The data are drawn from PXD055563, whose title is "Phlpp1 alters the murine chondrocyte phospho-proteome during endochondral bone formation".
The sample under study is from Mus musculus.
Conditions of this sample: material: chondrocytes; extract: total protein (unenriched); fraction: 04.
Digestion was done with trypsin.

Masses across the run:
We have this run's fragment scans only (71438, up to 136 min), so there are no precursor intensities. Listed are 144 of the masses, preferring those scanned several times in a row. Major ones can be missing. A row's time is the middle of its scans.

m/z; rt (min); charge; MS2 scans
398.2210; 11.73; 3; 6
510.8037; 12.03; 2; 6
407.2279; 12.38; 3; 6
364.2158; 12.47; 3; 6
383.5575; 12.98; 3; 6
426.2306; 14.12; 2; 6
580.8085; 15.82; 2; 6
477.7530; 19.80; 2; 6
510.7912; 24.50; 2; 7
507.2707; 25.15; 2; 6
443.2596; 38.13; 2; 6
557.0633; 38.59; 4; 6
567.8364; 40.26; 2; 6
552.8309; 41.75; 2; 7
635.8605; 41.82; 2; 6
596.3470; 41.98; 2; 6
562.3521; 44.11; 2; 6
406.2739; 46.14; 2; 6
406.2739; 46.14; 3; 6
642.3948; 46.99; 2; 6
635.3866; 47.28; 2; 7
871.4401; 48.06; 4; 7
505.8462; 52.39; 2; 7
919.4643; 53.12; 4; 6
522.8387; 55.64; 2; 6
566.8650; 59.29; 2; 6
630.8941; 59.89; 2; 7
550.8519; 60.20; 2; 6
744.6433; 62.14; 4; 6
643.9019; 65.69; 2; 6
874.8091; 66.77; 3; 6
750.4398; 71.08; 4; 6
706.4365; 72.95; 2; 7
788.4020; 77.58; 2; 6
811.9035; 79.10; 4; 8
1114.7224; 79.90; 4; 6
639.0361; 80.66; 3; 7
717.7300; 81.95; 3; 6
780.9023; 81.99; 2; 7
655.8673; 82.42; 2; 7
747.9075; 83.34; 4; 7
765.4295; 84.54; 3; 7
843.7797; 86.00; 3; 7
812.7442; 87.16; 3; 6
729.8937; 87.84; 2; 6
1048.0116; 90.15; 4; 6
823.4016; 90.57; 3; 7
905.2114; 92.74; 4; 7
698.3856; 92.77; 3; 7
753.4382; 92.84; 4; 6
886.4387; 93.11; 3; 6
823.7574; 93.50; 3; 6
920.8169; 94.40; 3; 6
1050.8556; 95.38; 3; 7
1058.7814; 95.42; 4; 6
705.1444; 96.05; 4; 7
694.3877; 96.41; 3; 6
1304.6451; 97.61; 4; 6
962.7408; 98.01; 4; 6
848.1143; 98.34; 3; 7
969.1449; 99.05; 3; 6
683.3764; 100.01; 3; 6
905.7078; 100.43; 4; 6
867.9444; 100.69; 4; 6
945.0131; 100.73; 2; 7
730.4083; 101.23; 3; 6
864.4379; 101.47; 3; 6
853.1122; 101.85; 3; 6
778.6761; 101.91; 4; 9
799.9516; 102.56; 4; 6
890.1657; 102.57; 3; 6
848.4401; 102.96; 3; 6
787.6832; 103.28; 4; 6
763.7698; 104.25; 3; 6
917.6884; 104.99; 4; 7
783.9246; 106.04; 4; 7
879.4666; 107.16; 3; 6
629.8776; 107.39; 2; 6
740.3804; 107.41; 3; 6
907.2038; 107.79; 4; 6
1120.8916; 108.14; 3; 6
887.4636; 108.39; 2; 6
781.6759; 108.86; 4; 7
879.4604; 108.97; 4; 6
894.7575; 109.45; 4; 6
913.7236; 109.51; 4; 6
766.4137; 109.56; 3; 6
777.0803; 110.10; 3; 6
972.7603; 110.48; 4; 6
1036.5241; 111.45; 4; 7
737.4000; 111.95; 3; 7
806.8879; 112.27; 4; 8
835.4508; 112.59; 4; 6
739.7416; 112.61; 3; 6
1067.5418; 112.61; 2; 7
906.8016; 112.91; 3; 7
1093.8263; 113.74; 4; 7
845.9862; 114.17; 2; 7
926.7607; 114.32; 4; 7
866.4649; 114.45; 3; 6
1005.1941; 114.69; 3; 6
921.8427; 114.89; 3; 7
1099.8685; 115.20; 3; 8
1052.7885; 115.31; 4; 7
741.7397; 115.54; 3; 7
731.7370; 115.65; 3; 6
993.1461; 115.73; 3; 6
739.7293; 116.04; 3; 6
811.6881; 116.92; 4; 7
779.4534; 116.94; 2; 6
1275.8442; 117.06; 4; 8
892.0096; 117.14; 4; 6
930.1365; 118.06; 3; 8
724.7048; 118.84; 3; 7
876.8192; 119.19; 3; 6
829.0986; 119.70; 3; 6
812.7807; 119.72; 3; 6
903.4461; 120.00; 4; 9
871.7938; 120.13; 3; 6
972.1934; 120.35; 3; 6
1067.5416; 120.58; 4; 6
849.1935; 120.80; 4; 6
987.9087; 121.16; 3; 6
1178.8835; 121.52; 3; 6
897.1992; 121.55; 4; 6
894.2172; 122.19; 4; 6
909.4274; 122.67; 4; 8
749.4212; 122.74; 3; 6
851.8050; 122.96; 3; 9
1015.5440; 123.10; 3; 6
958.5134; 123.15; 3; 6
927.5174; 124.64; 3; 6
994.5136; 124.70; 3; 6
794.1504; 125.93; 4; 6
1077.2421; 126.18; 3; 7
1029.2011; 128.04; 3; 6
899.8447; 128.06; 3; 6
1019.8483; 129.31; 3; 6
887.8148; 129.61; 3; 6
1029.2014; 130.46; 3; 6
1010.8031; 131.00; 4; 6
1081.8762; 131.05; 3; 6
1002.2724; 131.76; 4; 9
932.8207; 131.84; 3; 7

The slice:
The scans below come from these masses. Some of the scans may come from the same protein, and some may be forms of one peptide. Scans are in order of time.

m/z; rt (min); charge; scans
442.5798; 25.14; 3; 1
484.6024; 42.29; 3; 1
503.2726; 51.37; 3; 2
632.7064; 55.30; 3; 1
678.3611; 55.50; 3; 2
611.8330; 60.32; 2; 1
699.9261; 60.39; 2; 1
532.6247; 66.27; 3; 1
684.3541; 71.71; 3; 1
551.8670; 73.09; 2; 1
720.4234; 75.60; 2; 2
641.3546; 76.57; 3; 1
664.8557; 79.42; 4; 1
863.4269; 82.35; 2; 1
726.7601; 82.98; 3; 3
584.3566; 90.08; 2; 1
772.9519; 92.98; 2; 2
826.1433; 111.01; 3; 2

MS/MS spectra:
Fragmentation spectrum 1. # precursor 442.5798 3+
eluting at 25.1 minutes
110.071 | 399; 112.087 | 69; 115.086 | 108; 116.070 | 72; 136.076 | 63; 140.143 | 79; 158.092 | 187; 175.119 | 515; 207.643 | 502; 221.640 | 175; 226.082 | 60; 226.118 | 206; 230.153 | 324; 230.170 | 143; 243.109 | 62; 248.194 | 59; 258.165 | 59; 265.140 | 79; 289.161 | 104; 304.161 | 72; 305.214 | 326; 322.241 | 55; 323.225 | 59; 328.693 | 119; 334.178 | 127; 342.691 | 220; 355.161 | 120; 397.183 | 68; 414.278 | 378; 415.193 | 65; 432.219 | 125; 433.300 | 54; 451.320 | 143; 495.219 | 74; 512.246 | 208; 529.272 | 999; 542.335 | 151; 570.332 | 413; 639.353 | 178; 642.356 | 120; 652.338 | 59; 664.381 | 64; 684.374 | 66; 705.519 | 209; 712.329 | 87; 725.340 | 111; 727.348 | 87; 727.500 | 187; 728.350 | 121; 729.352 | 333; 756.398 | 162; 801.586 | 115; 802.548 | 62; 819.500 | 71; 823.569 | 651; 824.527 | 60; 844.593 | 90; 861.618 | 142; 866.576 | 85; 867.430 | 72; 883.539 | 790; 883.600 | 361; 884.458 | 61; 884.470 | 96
Possible peptides:
* [TMTpro]-HQNLPQER, 99%
From: Putative helicase MOV-10 (Mov10, P23249)
Explained peaks:
mz,ion
110.071,Imm-H
112.087,Imm-R-NH3
158.092,y1-NH3
175.119,y1
221.640,b1^2
265.140,y4^2
304.161,y2
305.214,cleaved tag
334.178,b3-NH3^2
342.691,b3^2
355.161,int(PQE)
414.278,a1
415.193,y3-NH3
432.219,y3
512.246,y4-NH3
529.272,y4
542.335,a2
570.332,b2
642.356,y5
684.374,b3
756.398,y6
867.430,y7-NH3
884.458,y7

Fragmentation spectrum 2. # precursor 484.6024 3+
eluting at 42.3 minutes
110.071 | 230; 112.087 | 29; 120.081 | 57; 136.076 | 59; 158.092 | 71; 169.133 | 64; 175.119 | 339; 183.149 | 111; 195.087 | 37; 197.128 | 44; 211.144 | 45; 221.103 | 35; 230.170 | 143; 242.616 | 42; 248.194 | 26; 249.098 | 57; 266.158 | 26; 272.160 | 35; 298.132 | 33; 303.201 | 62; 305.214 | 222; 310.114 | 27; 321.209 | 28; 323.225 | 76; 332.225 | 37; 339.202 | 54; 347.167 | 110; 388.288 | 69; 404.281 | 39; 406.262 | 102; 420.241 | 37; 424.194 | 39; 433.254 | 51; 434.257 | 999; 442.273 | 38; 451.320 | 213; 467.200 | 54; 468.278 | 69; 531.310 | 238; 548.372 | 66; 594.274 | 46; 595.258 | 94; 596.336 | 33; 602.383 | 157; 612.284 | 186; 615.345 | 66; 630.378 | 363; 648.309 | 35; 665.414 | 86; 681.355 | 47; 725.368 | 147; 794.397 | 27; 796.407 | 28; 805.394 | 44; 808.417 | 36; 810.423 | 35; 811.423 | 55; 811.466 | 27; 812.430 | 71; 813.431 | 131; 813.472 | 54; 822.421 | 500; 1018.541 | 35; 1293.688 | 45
Possible peptides:
* [TMTpro]-EPVPLQHGDR, 99%
From: Deubiquitinating protein VCPIP1 (Vcpip1, Q8CDG3)
Explained peaks:
mz,ion
110.071,Imm-H
112.087,Imm-R-NH3
158.092,y1-NH3
169.133,int(PV-CO)
175.119,y1
183.149,int(PL-CO)
195.087,int(HG)
197.128,int(PV)
211.144,int(PL)
242.616,y4^2
298.132,y5-NH3^2
305.214,cleaved tag
310.114,int(HGD)
339.202,int(PLQ)
347.167,y3
406.262,a1
434.257,b1
467.200,y4-NH3
531.310,b2
594.274,y5-H2O
595.258,y5-NH3
602.383,a3
612.284,y5
630.378,b3
648.309,int(PLQHGD)
725.368,y6
805.394,y7-NH3
822.421,y7
1018.541,y9

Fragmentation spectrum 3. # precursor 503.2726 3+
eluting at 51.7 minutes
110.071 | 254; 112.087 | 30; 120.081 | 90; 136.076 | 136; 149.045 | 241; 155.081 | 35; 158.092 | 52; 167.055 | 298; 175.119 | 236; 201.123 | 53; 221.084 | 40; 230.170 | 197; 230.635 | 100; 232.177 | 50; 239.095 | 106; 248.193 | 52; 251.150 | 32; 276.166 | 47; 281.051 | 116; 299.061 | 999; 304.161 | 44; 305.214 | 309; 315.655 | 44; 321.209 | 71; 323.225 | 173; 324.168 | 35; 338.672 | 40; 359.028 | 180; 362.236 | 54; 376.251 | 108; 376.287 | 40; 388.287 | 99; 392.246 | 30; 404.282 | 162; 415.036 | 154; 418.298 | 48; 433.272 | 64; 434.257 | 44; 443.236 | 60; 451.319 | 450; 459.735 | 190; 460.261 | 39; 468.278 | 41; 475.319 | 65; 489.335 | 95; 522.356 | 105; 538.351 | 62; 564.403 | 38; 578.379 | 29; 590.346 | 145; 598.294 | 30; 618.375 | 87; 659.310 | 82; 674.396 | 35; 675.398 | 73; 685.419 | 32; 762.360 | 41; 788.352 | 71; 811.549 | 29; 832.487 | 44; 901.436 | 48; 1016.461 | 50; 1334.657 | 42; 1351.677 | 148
Possible peptides:
* [TMTpro]-GLDLETDRER, 99%
From: Putative helicase MOV-10 (Mov10, P23249)
Explained peaks:
mz,ion
112.087,Imm-R-NH3
158.092,y1-NH3
175.119,y1
230.635,y3^2
304.161,y2
305.214,cleaved tag
338.672,y5^2
362.236,b1
443.236,y3-NH3
459.735,y7^2
460.261,y3
475.319,b2
590.346,b3
659.310,y5-NH3
685.419,b4-H2O
788.352,y6-NH3
901.436,y7-NH3
1016.461,y8-NH3

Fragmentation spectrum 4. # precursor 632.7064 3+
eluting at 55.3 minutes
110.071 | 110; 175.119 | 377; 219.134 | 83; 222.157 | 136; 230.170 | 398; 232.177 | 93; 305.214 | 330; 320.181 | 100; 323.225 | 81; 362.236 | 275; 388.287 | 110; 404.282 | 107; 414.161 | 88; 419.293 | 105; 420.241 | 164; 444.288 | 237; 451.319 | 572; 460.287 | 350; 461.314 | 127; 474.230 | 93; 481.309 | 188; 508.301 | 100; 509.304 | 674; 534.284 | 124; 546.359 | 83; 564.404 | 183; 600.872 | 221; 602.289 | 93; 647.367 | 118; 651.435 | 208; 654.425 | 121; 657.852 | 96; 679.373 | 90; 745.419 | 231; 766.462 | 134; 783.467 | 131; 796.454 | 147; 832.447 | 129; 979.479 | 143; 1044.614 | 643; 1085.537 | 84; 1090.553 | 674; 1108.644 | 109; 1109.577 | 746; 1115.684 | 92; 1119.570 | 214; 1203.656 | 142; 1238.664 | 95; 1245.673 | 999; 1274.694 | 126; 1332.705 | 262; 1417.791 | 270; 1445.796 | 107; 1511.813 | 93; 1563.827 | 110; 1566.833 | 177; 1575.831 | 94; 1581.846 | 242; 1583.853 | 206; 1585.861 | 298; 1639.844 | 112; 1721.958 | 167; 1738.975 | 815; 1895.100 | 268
Possible peptides:
* [TMTpro]-RPLETTQDSLK[TMTpro], 99%
From: HCLS1-binding protein 3 (Hs1bp3, Q3TC93)
Explained peaks:
mz,ion
305.214,cleaved tag
451.319,y1
461.314,b1
564.404,y2
651.435,y3
654.425,b3-NH3
657.852,b9-H2O^2
766.462,y4
783.467,b4-NH3
1245.673,b8
1332.705,b9
1417.791,y10-H2O
1445.796,b10

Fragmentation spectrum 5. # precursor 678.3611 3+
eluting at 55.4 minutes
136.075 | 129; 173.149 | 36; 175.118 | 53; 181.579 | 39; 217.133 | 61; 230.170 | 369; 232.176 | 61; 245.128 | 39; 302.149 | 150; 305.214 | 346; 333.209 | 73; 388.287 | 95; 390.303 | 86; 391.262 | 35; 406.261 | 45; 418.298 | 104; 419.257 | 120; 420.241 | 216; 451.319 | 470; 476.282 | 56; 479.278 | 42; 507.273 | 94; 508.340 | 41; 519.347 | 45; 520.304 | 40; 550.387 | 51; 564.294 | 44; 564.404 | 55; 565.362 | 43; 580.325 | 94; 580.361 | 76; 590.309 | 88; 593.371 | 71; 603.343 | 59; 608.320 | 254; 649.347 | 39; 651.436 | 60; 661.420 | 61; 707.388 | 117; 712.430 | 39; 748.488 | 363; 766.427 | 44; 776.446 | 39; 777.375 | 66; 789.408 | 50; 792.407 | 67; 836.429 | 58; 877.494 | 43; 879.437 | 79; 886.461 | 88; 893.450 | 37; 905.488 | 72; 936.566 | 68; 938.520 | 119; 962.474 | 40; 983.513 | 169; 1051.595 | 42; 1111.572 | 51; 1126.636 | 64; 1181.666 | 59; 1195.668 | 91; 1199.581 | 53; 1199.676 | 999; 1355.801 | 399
Possible peptides:
* [TMTpro]-TNETEYQDPTVK[TMTpro], 99%
From: Calcium uptake protein 2, mitochondrial (Micu2, Q8CD10)
Explained peaks:
mz,ion
136.075,Imm-Y
305.214,cleaved tag
406.261,b1
451.319,y1
520.304,b2
550.387,y2
649.347,b3
651.436,y3
748.488,y4
879.437,b5

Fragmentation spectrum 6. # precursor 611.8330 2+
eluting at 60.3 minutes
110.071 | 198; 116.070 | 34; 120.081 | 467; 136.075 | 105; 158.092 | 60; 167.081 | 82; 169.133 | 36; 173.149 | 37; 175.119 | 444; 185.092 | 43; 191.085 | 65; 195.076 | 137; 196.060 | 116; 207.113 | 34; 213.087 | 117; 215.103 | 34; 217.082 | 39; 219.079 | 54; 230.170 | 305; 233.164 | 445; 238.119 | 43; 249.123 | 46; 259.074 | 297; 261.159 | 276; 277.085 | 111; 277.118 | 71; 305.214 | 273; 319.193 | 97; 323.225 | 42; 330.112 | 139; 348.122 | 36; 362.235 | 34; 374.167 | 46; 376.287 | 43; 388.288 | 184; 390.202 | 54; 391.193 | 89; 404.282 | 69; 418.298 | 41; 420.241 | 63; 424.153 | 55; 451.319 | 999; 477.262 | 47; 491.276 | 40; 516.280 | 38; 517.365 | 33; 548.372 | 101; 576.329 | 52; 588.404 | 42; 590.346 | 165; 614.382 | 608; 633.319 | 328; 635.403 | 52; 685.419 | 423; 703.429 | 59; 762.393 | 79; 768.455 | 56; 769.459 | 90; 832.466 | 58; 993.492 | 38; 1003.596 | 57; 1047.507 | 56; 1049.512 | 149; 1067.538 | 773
Relative to scan 3, the neutral mass is about 285.14 Da lighter. The peaks in common include scan 3's b1, b3 and y1.
Possible peptides:
* [TMTpro]-GLDLETDR, 98%
From: Putative helicase MOV-10 (Mov10, P23249)
Explained peaks:
mz,ion
158.092,y1-NH3
175.119,y1
305.214,cleaved tag
362.235,b1
374.167,y3-NH3
391.193,y3
590.346,b3
633.319,y5
685.419,b4-H2O
703.429,b4
832.466,b5

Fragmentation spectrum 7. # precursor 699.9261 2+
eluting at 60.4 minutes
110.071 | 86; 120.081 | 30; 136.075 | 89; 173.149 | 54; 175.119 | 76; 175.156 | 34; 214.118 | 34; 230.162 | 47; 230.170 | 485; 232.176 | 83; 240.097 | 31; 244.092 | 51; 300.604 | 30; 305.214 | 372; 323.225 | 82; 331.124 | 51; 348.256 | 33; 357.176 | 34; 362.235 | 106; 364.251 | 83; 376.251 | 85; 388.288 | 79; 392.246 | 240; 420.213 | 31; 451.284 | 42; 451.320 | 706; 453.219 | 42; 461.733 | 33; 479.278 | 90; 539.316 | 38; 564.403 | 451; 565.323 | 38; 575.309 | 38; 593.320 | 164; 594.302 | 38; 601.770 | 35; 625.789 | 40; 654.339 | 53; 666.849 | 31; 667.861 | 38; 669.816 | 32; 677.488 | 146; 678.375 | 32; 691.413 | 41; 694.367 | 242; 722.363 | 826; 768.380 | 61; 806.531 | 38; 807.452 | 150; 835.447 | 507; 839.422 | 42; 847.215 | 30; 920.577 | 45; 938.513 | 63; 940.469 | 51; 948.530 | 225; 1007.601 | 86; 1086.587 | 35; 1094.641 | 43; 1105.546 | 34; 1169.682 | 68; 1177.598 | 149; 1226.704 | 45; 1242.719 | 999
Possible peptides:
* [TMTpro]-SSNEILK[TMTpro], 99%
From: tRNA (guanine(27)-N(2))-dimethyltransferase (Trmt1l, A2RSY6)
Explained peaks:
mz,ion
244.092,int(NE)
305.214,cleaved tag
331.124,int(SNE)
357.176,int(NEI)
364.251,a1
392.246,b1
451.284,a2
451.320,y1
479.278,b2
564.403,y2
565.323,a3
575.309,b3-H2O
593.320,b3
677.488,y3
691.413,precursor-NH3^2
694.367,a4
722.363,b4
806.531,y4
807.452,a5
835.447,b5
920.577,y5
948.530,b6
1007.601,y6

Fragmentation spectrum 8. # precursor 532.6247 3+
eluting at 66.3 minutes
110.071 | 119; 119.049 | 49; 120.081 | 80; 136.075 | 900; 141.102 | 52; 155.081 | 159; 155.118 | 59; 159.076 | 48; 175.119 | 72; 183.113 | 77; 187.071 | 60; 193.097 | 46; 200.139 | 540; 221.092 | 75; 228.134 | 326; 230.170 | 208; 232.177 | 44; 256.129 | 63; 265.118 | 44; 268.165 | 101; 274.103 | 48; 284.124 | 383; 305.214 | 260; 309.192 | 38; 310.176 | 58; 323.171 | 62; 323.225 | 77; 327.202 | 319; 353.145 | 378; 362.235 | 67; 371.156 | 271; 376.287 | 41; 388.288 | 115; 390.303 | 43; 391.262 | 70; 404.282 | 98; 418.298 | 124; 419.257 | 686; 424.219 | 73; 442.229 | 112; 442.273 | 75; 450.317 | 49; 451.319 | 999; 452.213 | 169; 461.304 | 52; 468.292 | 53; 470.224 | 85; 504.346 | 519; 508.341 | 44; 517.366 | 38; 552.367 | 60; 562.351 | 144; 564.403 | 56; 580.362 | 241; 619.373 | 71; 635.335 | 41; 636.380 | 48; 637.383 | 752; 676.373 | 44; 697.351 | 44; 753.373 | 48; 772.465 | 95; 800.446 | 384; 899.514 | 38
Possible peptides:
* NLVPGESVYGEK[TMTpro], 99%
From: rRNA 2'-O-methyltransferase fibrillarin (Fbl, P35550)
Explained peaks:
mz,ion
136.075,Imm-Y
155.081,int(PG)
159.076,int(GE-CO)
187.071,int(GE)
193.097,int(YG-CO)
200.139,a2
221.092,int(YG)
228.134,b2
274.103,int(GES)
284.124,int(PGE)
305.214,cleaved tag
309.192,b3-H2O
310.176,b3-NH3
327.202,b3
371.156,int(PGES)
451.319,y1
470.224,int(PGESV)
562.351,y2-H2O
580.362,y2
619.373,y3-H2O
635.335,y9^2
637.383,y3
697.351,b7
800.446,y4
899.514,y5

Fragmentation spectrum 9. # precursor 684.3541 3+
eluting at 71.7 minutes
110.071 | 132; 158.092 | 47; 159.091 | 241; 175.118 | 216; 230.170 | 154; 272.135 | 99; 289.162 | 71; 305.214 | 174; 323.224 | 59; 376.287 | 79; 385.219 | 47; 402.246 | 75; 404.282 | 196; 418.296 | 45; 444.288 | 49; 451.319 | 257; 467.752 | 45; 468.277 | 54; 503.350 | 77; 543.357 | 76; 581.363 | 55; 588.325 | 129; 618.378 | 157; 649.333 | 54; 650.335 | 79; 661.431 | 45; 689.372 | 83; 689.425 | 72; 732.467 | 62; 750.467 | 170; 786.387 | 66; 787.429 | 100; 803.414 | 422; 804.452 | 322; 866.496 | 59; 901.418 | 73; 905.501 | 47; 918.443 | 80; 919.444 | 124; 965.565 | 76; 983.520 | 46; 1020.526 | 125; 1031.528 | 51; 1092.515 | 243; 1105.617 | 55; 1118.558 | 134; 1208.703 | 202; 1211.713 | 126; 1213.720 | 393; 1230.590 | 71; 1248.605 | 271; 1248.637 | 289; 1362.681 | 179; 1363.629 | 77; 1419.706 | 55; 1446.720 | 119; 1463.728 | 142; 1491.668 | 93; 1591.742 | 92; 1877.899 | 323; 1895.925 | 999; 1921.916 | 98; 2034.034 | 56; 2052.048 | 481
Possible peptides:
* [TMTpro]-RVEDESLDNTWLNR, 99%
From: Cohesin subunit SA-1 (Stag1, Q9D3E6)
Explained peaks:
mz,ion
158.092,y1-NH3
159.091,Imm-W
175.118,y1
272.135,y2-NH3
289.162,y2
305.214,cleaved tag
385.219,y3-NH3
402.246,y3
543.357,b2-NH3
588.325,y4
661.431,a3
689.372,y5
689.425,b3
786.387,y6-NH3
787.429,b4-NH3
803.414,y6
804.452,b4
901.418,y7-NH3
918.443,y7
1020.526,b6
1031.528,y8
1118.558,y9
1248.637,b8
1362.681,b9
1463.728,b10
1491.668,y12

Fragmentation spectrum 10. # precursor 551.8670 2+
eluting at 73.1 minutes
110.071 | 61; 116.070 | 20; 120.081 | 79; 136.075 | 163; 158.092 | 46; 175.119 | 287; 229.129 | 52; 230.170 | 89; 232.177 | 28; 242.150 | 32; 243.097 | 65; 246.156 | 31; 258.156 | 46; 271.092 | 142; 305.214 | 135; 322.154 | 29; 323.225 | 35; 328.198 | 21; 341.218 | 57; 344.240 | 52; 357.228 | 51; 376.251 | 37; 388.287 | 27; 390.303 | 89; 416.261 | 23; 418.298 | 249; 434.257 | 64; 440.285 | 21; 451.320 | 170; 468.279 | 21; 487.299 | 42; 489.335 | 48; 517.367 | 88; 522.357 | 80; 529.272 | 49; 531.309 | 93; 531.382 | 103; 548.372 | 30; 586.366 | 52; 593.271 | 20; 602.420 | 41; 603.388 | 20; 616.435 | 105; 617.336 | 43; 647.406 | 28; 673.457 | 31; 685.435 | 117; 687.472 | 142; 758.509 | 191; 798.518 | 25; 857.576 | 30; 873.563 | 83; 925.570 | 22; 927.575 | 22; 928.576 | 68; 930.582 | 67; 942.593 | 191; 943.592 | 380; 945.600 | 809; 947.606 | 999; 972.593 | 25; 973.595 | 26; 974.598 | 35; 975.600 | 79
Possible peptides:
* [TMTpro]-IVVAAVAR, 99%
From: tRNA (guanine(27)-N(2))-dimethyltransferase (Trmt1l, A2RSY6)
Explained peaks:
mz,ion
158.092,y1-NH3
175.119,y1
229.129,y2-NH3
242.150,int(VAA)
246.156,y2
305.214,cleaved tag
328.198,y3-NH3
341.218,int(VVAA)
390.303,a1
416.261,y4
418.298,b1
487.299,y5
517.367,b2
586.366,y6
616.435,b3
685.435,y7
687.472,b4
758.509,b5
857.576,b6

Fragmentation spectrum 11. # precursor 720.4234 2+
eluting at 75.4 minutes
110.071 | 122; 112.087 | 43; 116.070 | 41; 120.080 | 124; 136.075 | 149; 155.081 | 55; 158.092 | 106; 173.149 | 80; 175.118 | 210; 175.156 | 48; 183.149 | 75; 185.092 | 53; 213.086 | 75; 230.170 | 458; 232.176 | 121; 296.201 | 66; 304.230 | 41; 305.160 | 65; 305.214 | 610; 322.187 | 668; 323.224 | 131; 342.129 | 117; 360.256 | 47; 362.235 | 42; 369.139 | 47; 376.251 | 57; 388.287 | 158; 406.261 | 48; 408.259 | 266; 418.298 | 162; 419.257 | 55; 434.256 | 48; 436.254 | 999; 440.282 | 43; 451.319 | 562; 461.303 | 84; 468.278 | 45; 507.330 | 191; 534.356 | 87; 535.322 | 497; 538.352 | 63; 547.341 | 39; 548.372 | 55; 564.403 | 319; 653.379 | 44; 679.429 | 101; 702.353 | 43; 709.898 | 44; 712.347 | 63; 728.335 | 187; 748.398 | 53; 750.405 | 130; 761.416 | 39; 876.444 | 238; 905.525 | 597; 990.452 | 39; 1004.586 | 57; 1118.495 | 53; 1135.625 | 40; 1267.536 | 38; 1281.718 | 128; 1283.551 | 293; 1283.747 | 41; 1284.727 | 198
Possible peptides:
* [TMTpro]-MVPEDIK[TMTpro], 95%
From: Putative helicase MOV-10 (Mov10, P23249)
Explained peaks:
mz,ion
305.214,cleaved tag
342.129,int(PED)
408.259,a1
436.254,b1
451.319,y1
507.330,a2
535.322,b2
564.403,y2
679.429,y3
761.416,b4
876.444,b5
905.525,y5
1004.586,y6

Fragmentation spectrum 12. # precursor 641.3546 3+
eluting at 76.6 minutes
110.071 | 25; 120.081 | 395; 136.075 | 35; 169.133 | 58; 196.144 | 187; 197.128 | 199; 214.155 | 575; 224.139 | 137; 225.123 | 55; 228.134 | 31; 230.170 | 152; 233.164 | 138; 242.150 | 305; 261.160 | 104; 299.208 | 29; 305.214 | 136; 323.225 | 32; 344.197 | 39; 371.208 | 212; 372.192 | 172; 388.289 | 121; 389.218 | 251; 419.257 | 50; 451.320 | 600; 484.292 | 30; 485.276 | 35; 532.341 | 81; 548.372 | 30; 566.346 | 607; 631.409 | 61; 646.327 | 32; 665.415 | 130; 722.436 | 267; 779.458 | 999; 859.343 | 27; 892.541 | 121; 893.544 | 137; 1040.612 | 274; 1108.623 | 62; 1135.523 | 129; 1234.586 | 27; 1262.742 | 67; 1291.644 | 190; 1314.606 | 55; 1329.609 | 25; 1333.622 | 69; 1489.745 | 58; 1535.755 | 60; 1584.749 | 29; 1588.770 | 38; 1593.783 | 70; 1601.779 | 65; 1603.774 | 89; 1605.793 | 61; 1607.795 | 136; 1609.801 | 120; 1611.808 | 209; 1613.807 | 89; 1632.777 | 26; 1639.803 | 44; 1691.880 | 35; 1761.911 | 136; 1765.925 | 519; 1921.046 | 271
Possible peptides: no confident match

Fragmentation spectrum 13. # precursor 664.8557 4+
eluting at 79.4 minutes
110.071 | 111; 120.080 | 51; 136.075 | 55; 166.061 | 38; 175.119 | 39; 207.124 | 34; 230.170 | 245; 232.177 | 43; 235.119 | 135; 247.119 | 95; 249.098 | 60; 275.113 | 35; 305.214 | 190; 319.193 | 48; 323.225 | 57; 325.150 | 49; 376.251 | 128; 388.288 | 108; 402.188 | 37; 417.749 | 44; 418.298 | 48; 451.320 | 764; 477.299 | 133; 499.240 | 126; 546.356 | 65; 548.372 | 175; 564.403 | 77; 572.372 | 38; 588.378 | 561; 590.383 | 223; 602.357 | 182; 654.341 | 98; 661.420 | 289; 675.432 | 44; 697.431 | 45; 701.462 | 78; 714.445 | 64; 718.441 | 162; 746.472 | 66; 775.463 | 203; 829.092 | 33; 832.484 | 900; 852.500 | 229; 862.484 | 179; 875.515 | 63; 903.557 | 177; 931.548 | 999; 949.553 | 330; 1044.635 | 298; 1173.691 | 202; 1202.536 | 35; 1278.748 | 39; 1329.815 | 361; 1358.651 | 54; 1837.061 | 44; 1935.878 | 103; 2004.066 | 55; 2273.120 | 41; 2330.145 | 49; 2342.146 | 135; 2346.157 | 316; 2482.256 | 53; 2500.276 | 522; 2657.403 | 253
Possible peptides: unassigned

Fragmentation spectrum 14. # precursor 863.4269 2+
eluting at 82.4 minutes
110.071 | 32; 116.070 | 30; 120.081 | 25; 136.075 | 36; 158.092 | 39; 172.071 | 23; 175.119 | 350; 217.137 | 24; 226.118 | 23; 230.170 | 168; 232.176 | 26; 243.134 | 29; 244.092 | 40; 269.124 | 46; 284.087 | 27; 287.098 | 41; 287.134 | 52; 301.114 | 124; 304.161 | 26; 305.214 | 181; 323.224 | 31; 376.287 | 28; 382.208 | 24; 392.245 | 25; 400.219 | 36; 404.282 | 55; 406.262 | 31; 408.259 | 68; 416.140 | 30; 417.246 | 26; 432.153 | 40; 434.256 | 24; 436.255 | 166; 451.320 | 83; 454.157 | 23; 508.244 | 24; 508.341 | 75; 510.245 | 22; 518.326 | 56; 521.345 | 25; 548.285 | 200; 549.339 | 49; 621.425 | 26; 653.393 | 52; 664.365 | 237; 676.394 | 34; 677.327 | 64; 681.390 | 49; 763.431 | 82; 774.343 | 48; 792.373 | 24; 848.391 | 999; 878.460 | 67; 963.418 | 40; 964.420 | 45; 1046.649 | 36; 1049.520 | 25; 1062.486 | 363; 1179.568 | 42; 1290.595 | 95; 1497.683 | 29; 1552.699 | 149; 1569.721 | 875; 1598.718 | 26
Possible peptides:
* [TMTpro]-MLDVDGNEMIER, 99%
From: Calcium uptake protein 2, mitochondrial (Micu2, Q8CD10)
Explained peaks:
mz,ion
158.092,y1-NH3
172.071,int(GN)
175.119,y1
243.134,int(IE)
244.092,int(NE)
287.098,int(DGN)
287.134,y2-NH3
301.114,int(GNE)
304.161,y2
305.214,cleaved tag
400.219,y3-NH3
408.259,a1
416.140,int(DGNE)
417.246,y3
432.153,int(GNEM)
436.255,b1
521.345,a2
548.285,y4
549.339,b2
664.365,b3
677.327,y5
763.431,b4
774.343,y6-NH3
848.391,y7
878.460,b5
963.418,y8
964.420,y8+i
1049.520,b7
1062.486,y9
1290.595,y11

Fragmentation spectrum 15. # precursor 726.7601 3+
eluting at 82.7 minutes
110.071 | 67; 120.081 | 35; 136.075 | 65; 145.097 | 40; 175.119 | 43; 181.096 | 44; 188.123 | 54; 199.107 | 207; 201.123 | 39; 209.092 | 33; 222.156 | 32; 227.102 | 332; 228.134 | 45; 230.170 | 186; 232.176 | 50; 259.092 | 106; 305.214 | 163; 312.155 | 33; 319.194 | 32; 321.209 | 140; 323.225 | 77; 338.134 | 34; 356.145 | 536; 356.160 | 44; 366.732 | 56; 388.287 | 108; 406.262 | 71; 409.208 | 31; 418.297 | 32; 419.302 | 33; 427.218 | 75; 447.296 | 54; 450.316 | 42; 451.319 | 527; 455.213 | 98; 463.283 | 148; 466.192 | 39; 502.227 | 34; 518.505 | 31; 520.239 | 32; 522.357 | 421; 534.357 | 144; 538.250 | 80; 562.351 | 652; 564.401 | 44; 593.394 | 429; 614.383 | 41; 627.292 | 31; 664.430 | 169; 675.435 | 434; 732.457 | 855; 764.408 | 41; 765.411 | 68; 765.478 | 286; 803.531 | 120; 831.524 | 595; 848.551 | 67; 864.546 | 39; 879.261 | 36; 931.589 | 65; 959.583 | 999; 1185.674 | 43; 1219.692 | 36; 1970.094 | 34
Possible peptides:
* [TMTpro]-TGVIGVQPEEVTAAAK[TMTpro], 99%
From: Deubiquitinating protein VCPIP1 (Vcpip1, Q8CDG3)
Explained peaks:
mz,ion
199.107,int(PE-CO)
201.123,int(VT)
209.092,int(PE-H2O)
227.102,int(PE)
228.134,int(VQ)
259.092,int(EE)
305.214,cleaved tag
338.134,int(PEE-H2O)
356.145,int(PEE)
406.262,b1
451.319,y1
455.213,int(PEEV)
463.283,b2
522.357,y2
534.357,a3
562.351,b3
593.394,y3
664.430,y4
675.435,b4
732.457,b5
765.478,y5
803.531,a6
831.524,b6
864.546,y6
931.589,a7
959.583,b7
1185.674,b9
1219.692,y9

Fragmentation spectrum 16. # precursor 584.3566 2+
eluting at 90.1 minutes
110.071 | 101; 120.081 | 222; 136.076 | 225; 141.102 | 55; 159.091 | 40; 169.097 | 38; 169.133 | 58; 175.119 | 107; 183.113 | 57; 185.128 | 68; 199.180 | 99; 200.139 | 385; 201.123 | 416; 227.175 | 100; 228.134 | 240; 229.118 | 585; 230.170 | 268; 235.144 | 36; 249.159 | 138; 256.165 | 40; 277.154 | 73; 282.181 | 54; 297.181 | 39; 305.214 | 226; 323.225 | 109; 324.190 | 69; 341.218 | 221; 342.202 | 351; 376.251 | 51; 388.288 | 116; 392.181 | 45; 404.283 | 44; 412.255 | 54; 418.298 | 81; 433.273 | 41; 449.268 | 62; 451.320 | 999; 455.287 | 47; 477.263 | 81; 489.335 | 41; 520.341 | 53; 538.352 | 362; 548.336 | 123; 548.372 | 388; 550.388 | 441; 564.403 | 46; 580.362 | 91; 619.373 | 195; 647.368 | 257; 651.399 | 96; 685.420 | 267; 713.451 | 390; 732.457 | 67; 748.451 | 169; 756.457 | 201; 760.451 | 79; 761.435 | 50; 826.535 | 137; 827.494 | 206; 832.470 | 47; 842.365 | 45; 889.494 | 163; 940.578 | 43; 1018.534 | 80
Possible peptides:
* NLLAAFSK[TMTpro], 99%
From: Cohesin subunit SA-1 (Stag1, Q9D3E6)
Explained peaks:
mz,ion
120.081,Imm-F
200.139,a2
228.134,b2
256.165,int(LAA)
305.214,cleaved tag
324.190,b3-NH3
341.218,b3
412.255,b4
451.320,y1
520.341,y2-H2O
538.352,y2
685.420,y3
756.457,y4
827.494,y5
940.578,y6

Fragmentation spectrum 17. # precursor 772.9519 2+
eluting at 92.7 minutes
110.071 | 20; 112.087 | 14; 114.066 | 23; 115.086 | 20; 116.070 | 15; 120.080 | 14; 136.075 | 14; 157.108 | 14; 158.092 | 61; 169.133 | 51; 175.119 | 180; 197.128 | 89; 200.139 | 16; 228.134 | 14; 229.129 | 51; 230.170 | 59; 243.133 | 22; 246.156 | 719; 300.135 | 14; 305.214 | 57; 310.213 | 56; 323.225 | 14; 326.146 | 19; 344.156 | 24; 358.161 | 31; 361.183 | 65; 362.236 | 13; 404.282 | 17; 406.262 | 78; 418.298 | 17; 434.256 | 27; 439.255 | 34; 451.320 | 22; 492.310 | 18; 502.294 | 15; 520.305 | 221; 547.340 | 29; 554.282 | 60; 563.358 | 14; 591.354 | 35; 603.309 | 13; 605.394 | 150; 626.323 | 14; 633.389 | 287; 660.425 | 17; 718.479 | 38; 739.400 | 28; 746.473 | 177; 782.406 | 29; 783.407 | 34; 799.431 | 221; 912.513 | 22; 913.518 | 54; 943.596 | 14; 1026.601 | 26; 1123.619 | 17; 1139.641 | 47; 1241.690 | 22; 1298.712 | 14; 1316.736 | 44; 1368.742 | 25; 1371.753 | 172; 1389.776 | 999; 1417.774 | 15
Possible peptides:
* [TMTpro]-TNIIPVIEDAR, 90%
* [TMTpro]-TNIIPVLEDAR, 5%
Mass alone cannot separate the I and L versions.
From: rRNA 2'-O-methyltransferase fibrillarin (Fbl, P35550) (or a close relative)
Explained peaks for the first candidate:
mz,ion
112.087,Imm-R-NH3
157.108,y1-H2O
158.092,y1-NH3
169.133,int(PV-CO)
175.119,y1
197.128,int(PV)
200.139,int(NI-CO)
228.134,int(NI)
229.129,y2-NH3
243.133,int(IE)
246.156,y2
305.214,cleaved tag
310.213,int(IPV)
344.156,y3-NH3
358.161,int(IED)
361.183,y3
406.262,b1
439.255,int(PVIE)
492.310,a2
502.294,b2-H2O
520.305,b2
554.282,int(PVIED)
603.309,y5
605.394,a3
633.389,b3
718.479,a4
746.473,b4
782.406,y7-NH3
799.431,y7
912.513,y8
1139.641,y10

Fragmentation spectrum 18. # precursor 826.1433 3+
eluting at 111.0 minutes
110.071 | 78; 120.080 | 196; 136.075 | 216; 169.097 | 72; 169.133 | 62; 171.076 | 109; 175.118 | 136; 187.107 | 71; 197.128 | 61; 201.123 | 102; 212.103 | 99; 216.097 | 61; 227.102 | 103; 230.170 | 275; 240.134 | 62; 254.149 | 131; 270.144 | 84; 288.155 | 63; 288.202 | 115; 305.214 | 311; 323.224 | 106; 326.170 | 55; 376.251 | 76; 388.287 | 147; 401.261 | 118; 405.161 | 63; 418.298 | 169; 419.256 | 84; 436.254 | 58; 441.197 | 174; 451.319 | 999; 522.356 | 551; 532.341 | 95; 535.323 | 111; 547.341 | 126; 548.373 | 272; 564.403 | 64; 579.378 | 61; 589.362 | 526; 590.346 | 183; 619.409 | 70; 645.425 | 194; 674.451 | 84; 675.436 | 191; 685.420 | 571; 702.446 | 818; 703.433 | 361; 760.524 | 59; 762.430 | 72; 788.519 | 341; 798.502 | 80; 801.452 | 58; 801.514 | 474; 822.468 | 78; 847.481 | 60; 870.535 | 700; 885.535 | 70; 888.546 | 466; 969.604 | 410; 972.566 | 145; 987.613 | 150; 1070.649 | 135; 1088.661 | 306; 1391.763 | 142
Possible peptides:
* [TMTpro]-NLGIVSVTSTDISSLYAK[TMTpro], 99%
From: tRNA (guanine(27)-N(2))-dimethyltransferase (Trmt1l, A2RSY6)
Explained peaks:
mz,ion
136.075,Imm-Y
169.097,int(VS-H2O)
187.107,int(VS)
201.123,int(VT)
270.144,int(SVT-H2O)
288.155,int(SVT)
305.214,cleaved tag
405.161,int(TSTD)
419.256,b1
451.319,y1
522.356,y2
532.341,b2
589.362,b3
674.451,a4
685.420,y3
702.446,b4
798.502,y4
801.514,b5
870.535,b6-H2O
885.535,y5
888.546,b6
969.604,b7-H2O
972.566,y6
987.613,b7
1070.649,b8-H2O
1088.661,b8
1391.763,b11

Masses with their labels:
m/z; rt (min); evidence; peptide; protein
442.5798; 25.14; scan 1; [TMTpro]-HQNLPQER; Mov10
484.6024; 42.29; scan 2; [TMTpro]-EPVPLQHGDR; Vcpip1
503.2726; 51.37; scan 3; [TMTpro]-GLDLETDRER; Mov10
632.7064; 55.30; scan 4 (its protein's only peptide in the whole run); [TMTpro]-RPLETTQDSLK[TMTpro]; Hs1bp3 (rests on one peptide)
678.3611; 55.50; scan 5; [TMTpro]-TNETEYQDPTVK[TMTpro]; Micu2
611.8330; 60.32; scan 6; [TMTpro]-GLDLETDR; Mov10
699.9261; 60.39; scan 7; [TMTpro]-SSNEILK[TMTpro]; Trmt1l
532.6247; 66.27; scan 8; NLVPGESVYGEK[TMTpro]; Fbl
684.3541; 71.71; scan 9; [TMTpro]-RVEDESLDNTWLNR; Stag1
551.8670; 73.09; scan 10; [TMTpro]-IVVAAVAR; Trmt1l
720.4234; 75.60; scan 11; [TMTpro]-MVPEDIK[TMTpro]; Mov10
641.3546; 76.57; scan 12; unknown; -
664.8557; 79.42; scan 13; unknown; -
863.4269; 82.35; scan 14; [TMTpro]-MLDVDGNEMIER; Micu2
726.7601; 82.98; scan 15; [TMTpro]-TGVIGVQPEEVTAAAK[TMTpro]; Vcpip1
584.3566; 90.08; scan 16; NLLAAFSK[TMTpro]; Stag1
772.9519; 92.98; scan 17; [TMTpro]-TNIIPVIEDAR; Fbl (or a close relative)
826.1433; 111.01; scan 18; [TMTpro]-NLGIVSVTSTDISSLYAK[TMTpro]; Trmt1l

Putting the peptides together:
- Scans 1, 3, 6 and 11: 4 peptides of Putative helicase MOV-10 (Mov10, P23249). These scans cover residues 25-34, 588-594 and 979-986 of its 1004 residues.
- Scans 2 and 15: 2 peptides of Deubiquitinating protein VCPIP1 (Vcpip1, Q8CDG3). These scans cover residues 442-457 and 835-844 of its 1220 residues.
- Scans 5 and 14: 2 peptides of Calcium uptake protein 2, mitochondrial (Micu2, Q8CD10). These scans cover residues 180-191 and 212-223 of its 432 residues.
- Scans 7, 10 and 18: 3 peptides of tRNA (guanine(27)-N(2))-dimethyltransferase (Trmt1l, A2RSY6). These scans cover residues 221-227, 386-403 and 429-436 of its 728 residues.
- Scans 8 and 17: 2 peptides of rRNA 2'-O-methyltransferase fibrillarin (Fbl, P35550). These scans cover residues 116-127 and 214-224 of its 327 residues. 1 of the peptides could also come from a close relative.
- Scans 9 and 16: 2 peptides of Cohesin subunit SA-1 (Stag1, Q9D3E6). These scans cover residues 867-874 and 1088-1101 of its 1258 residues.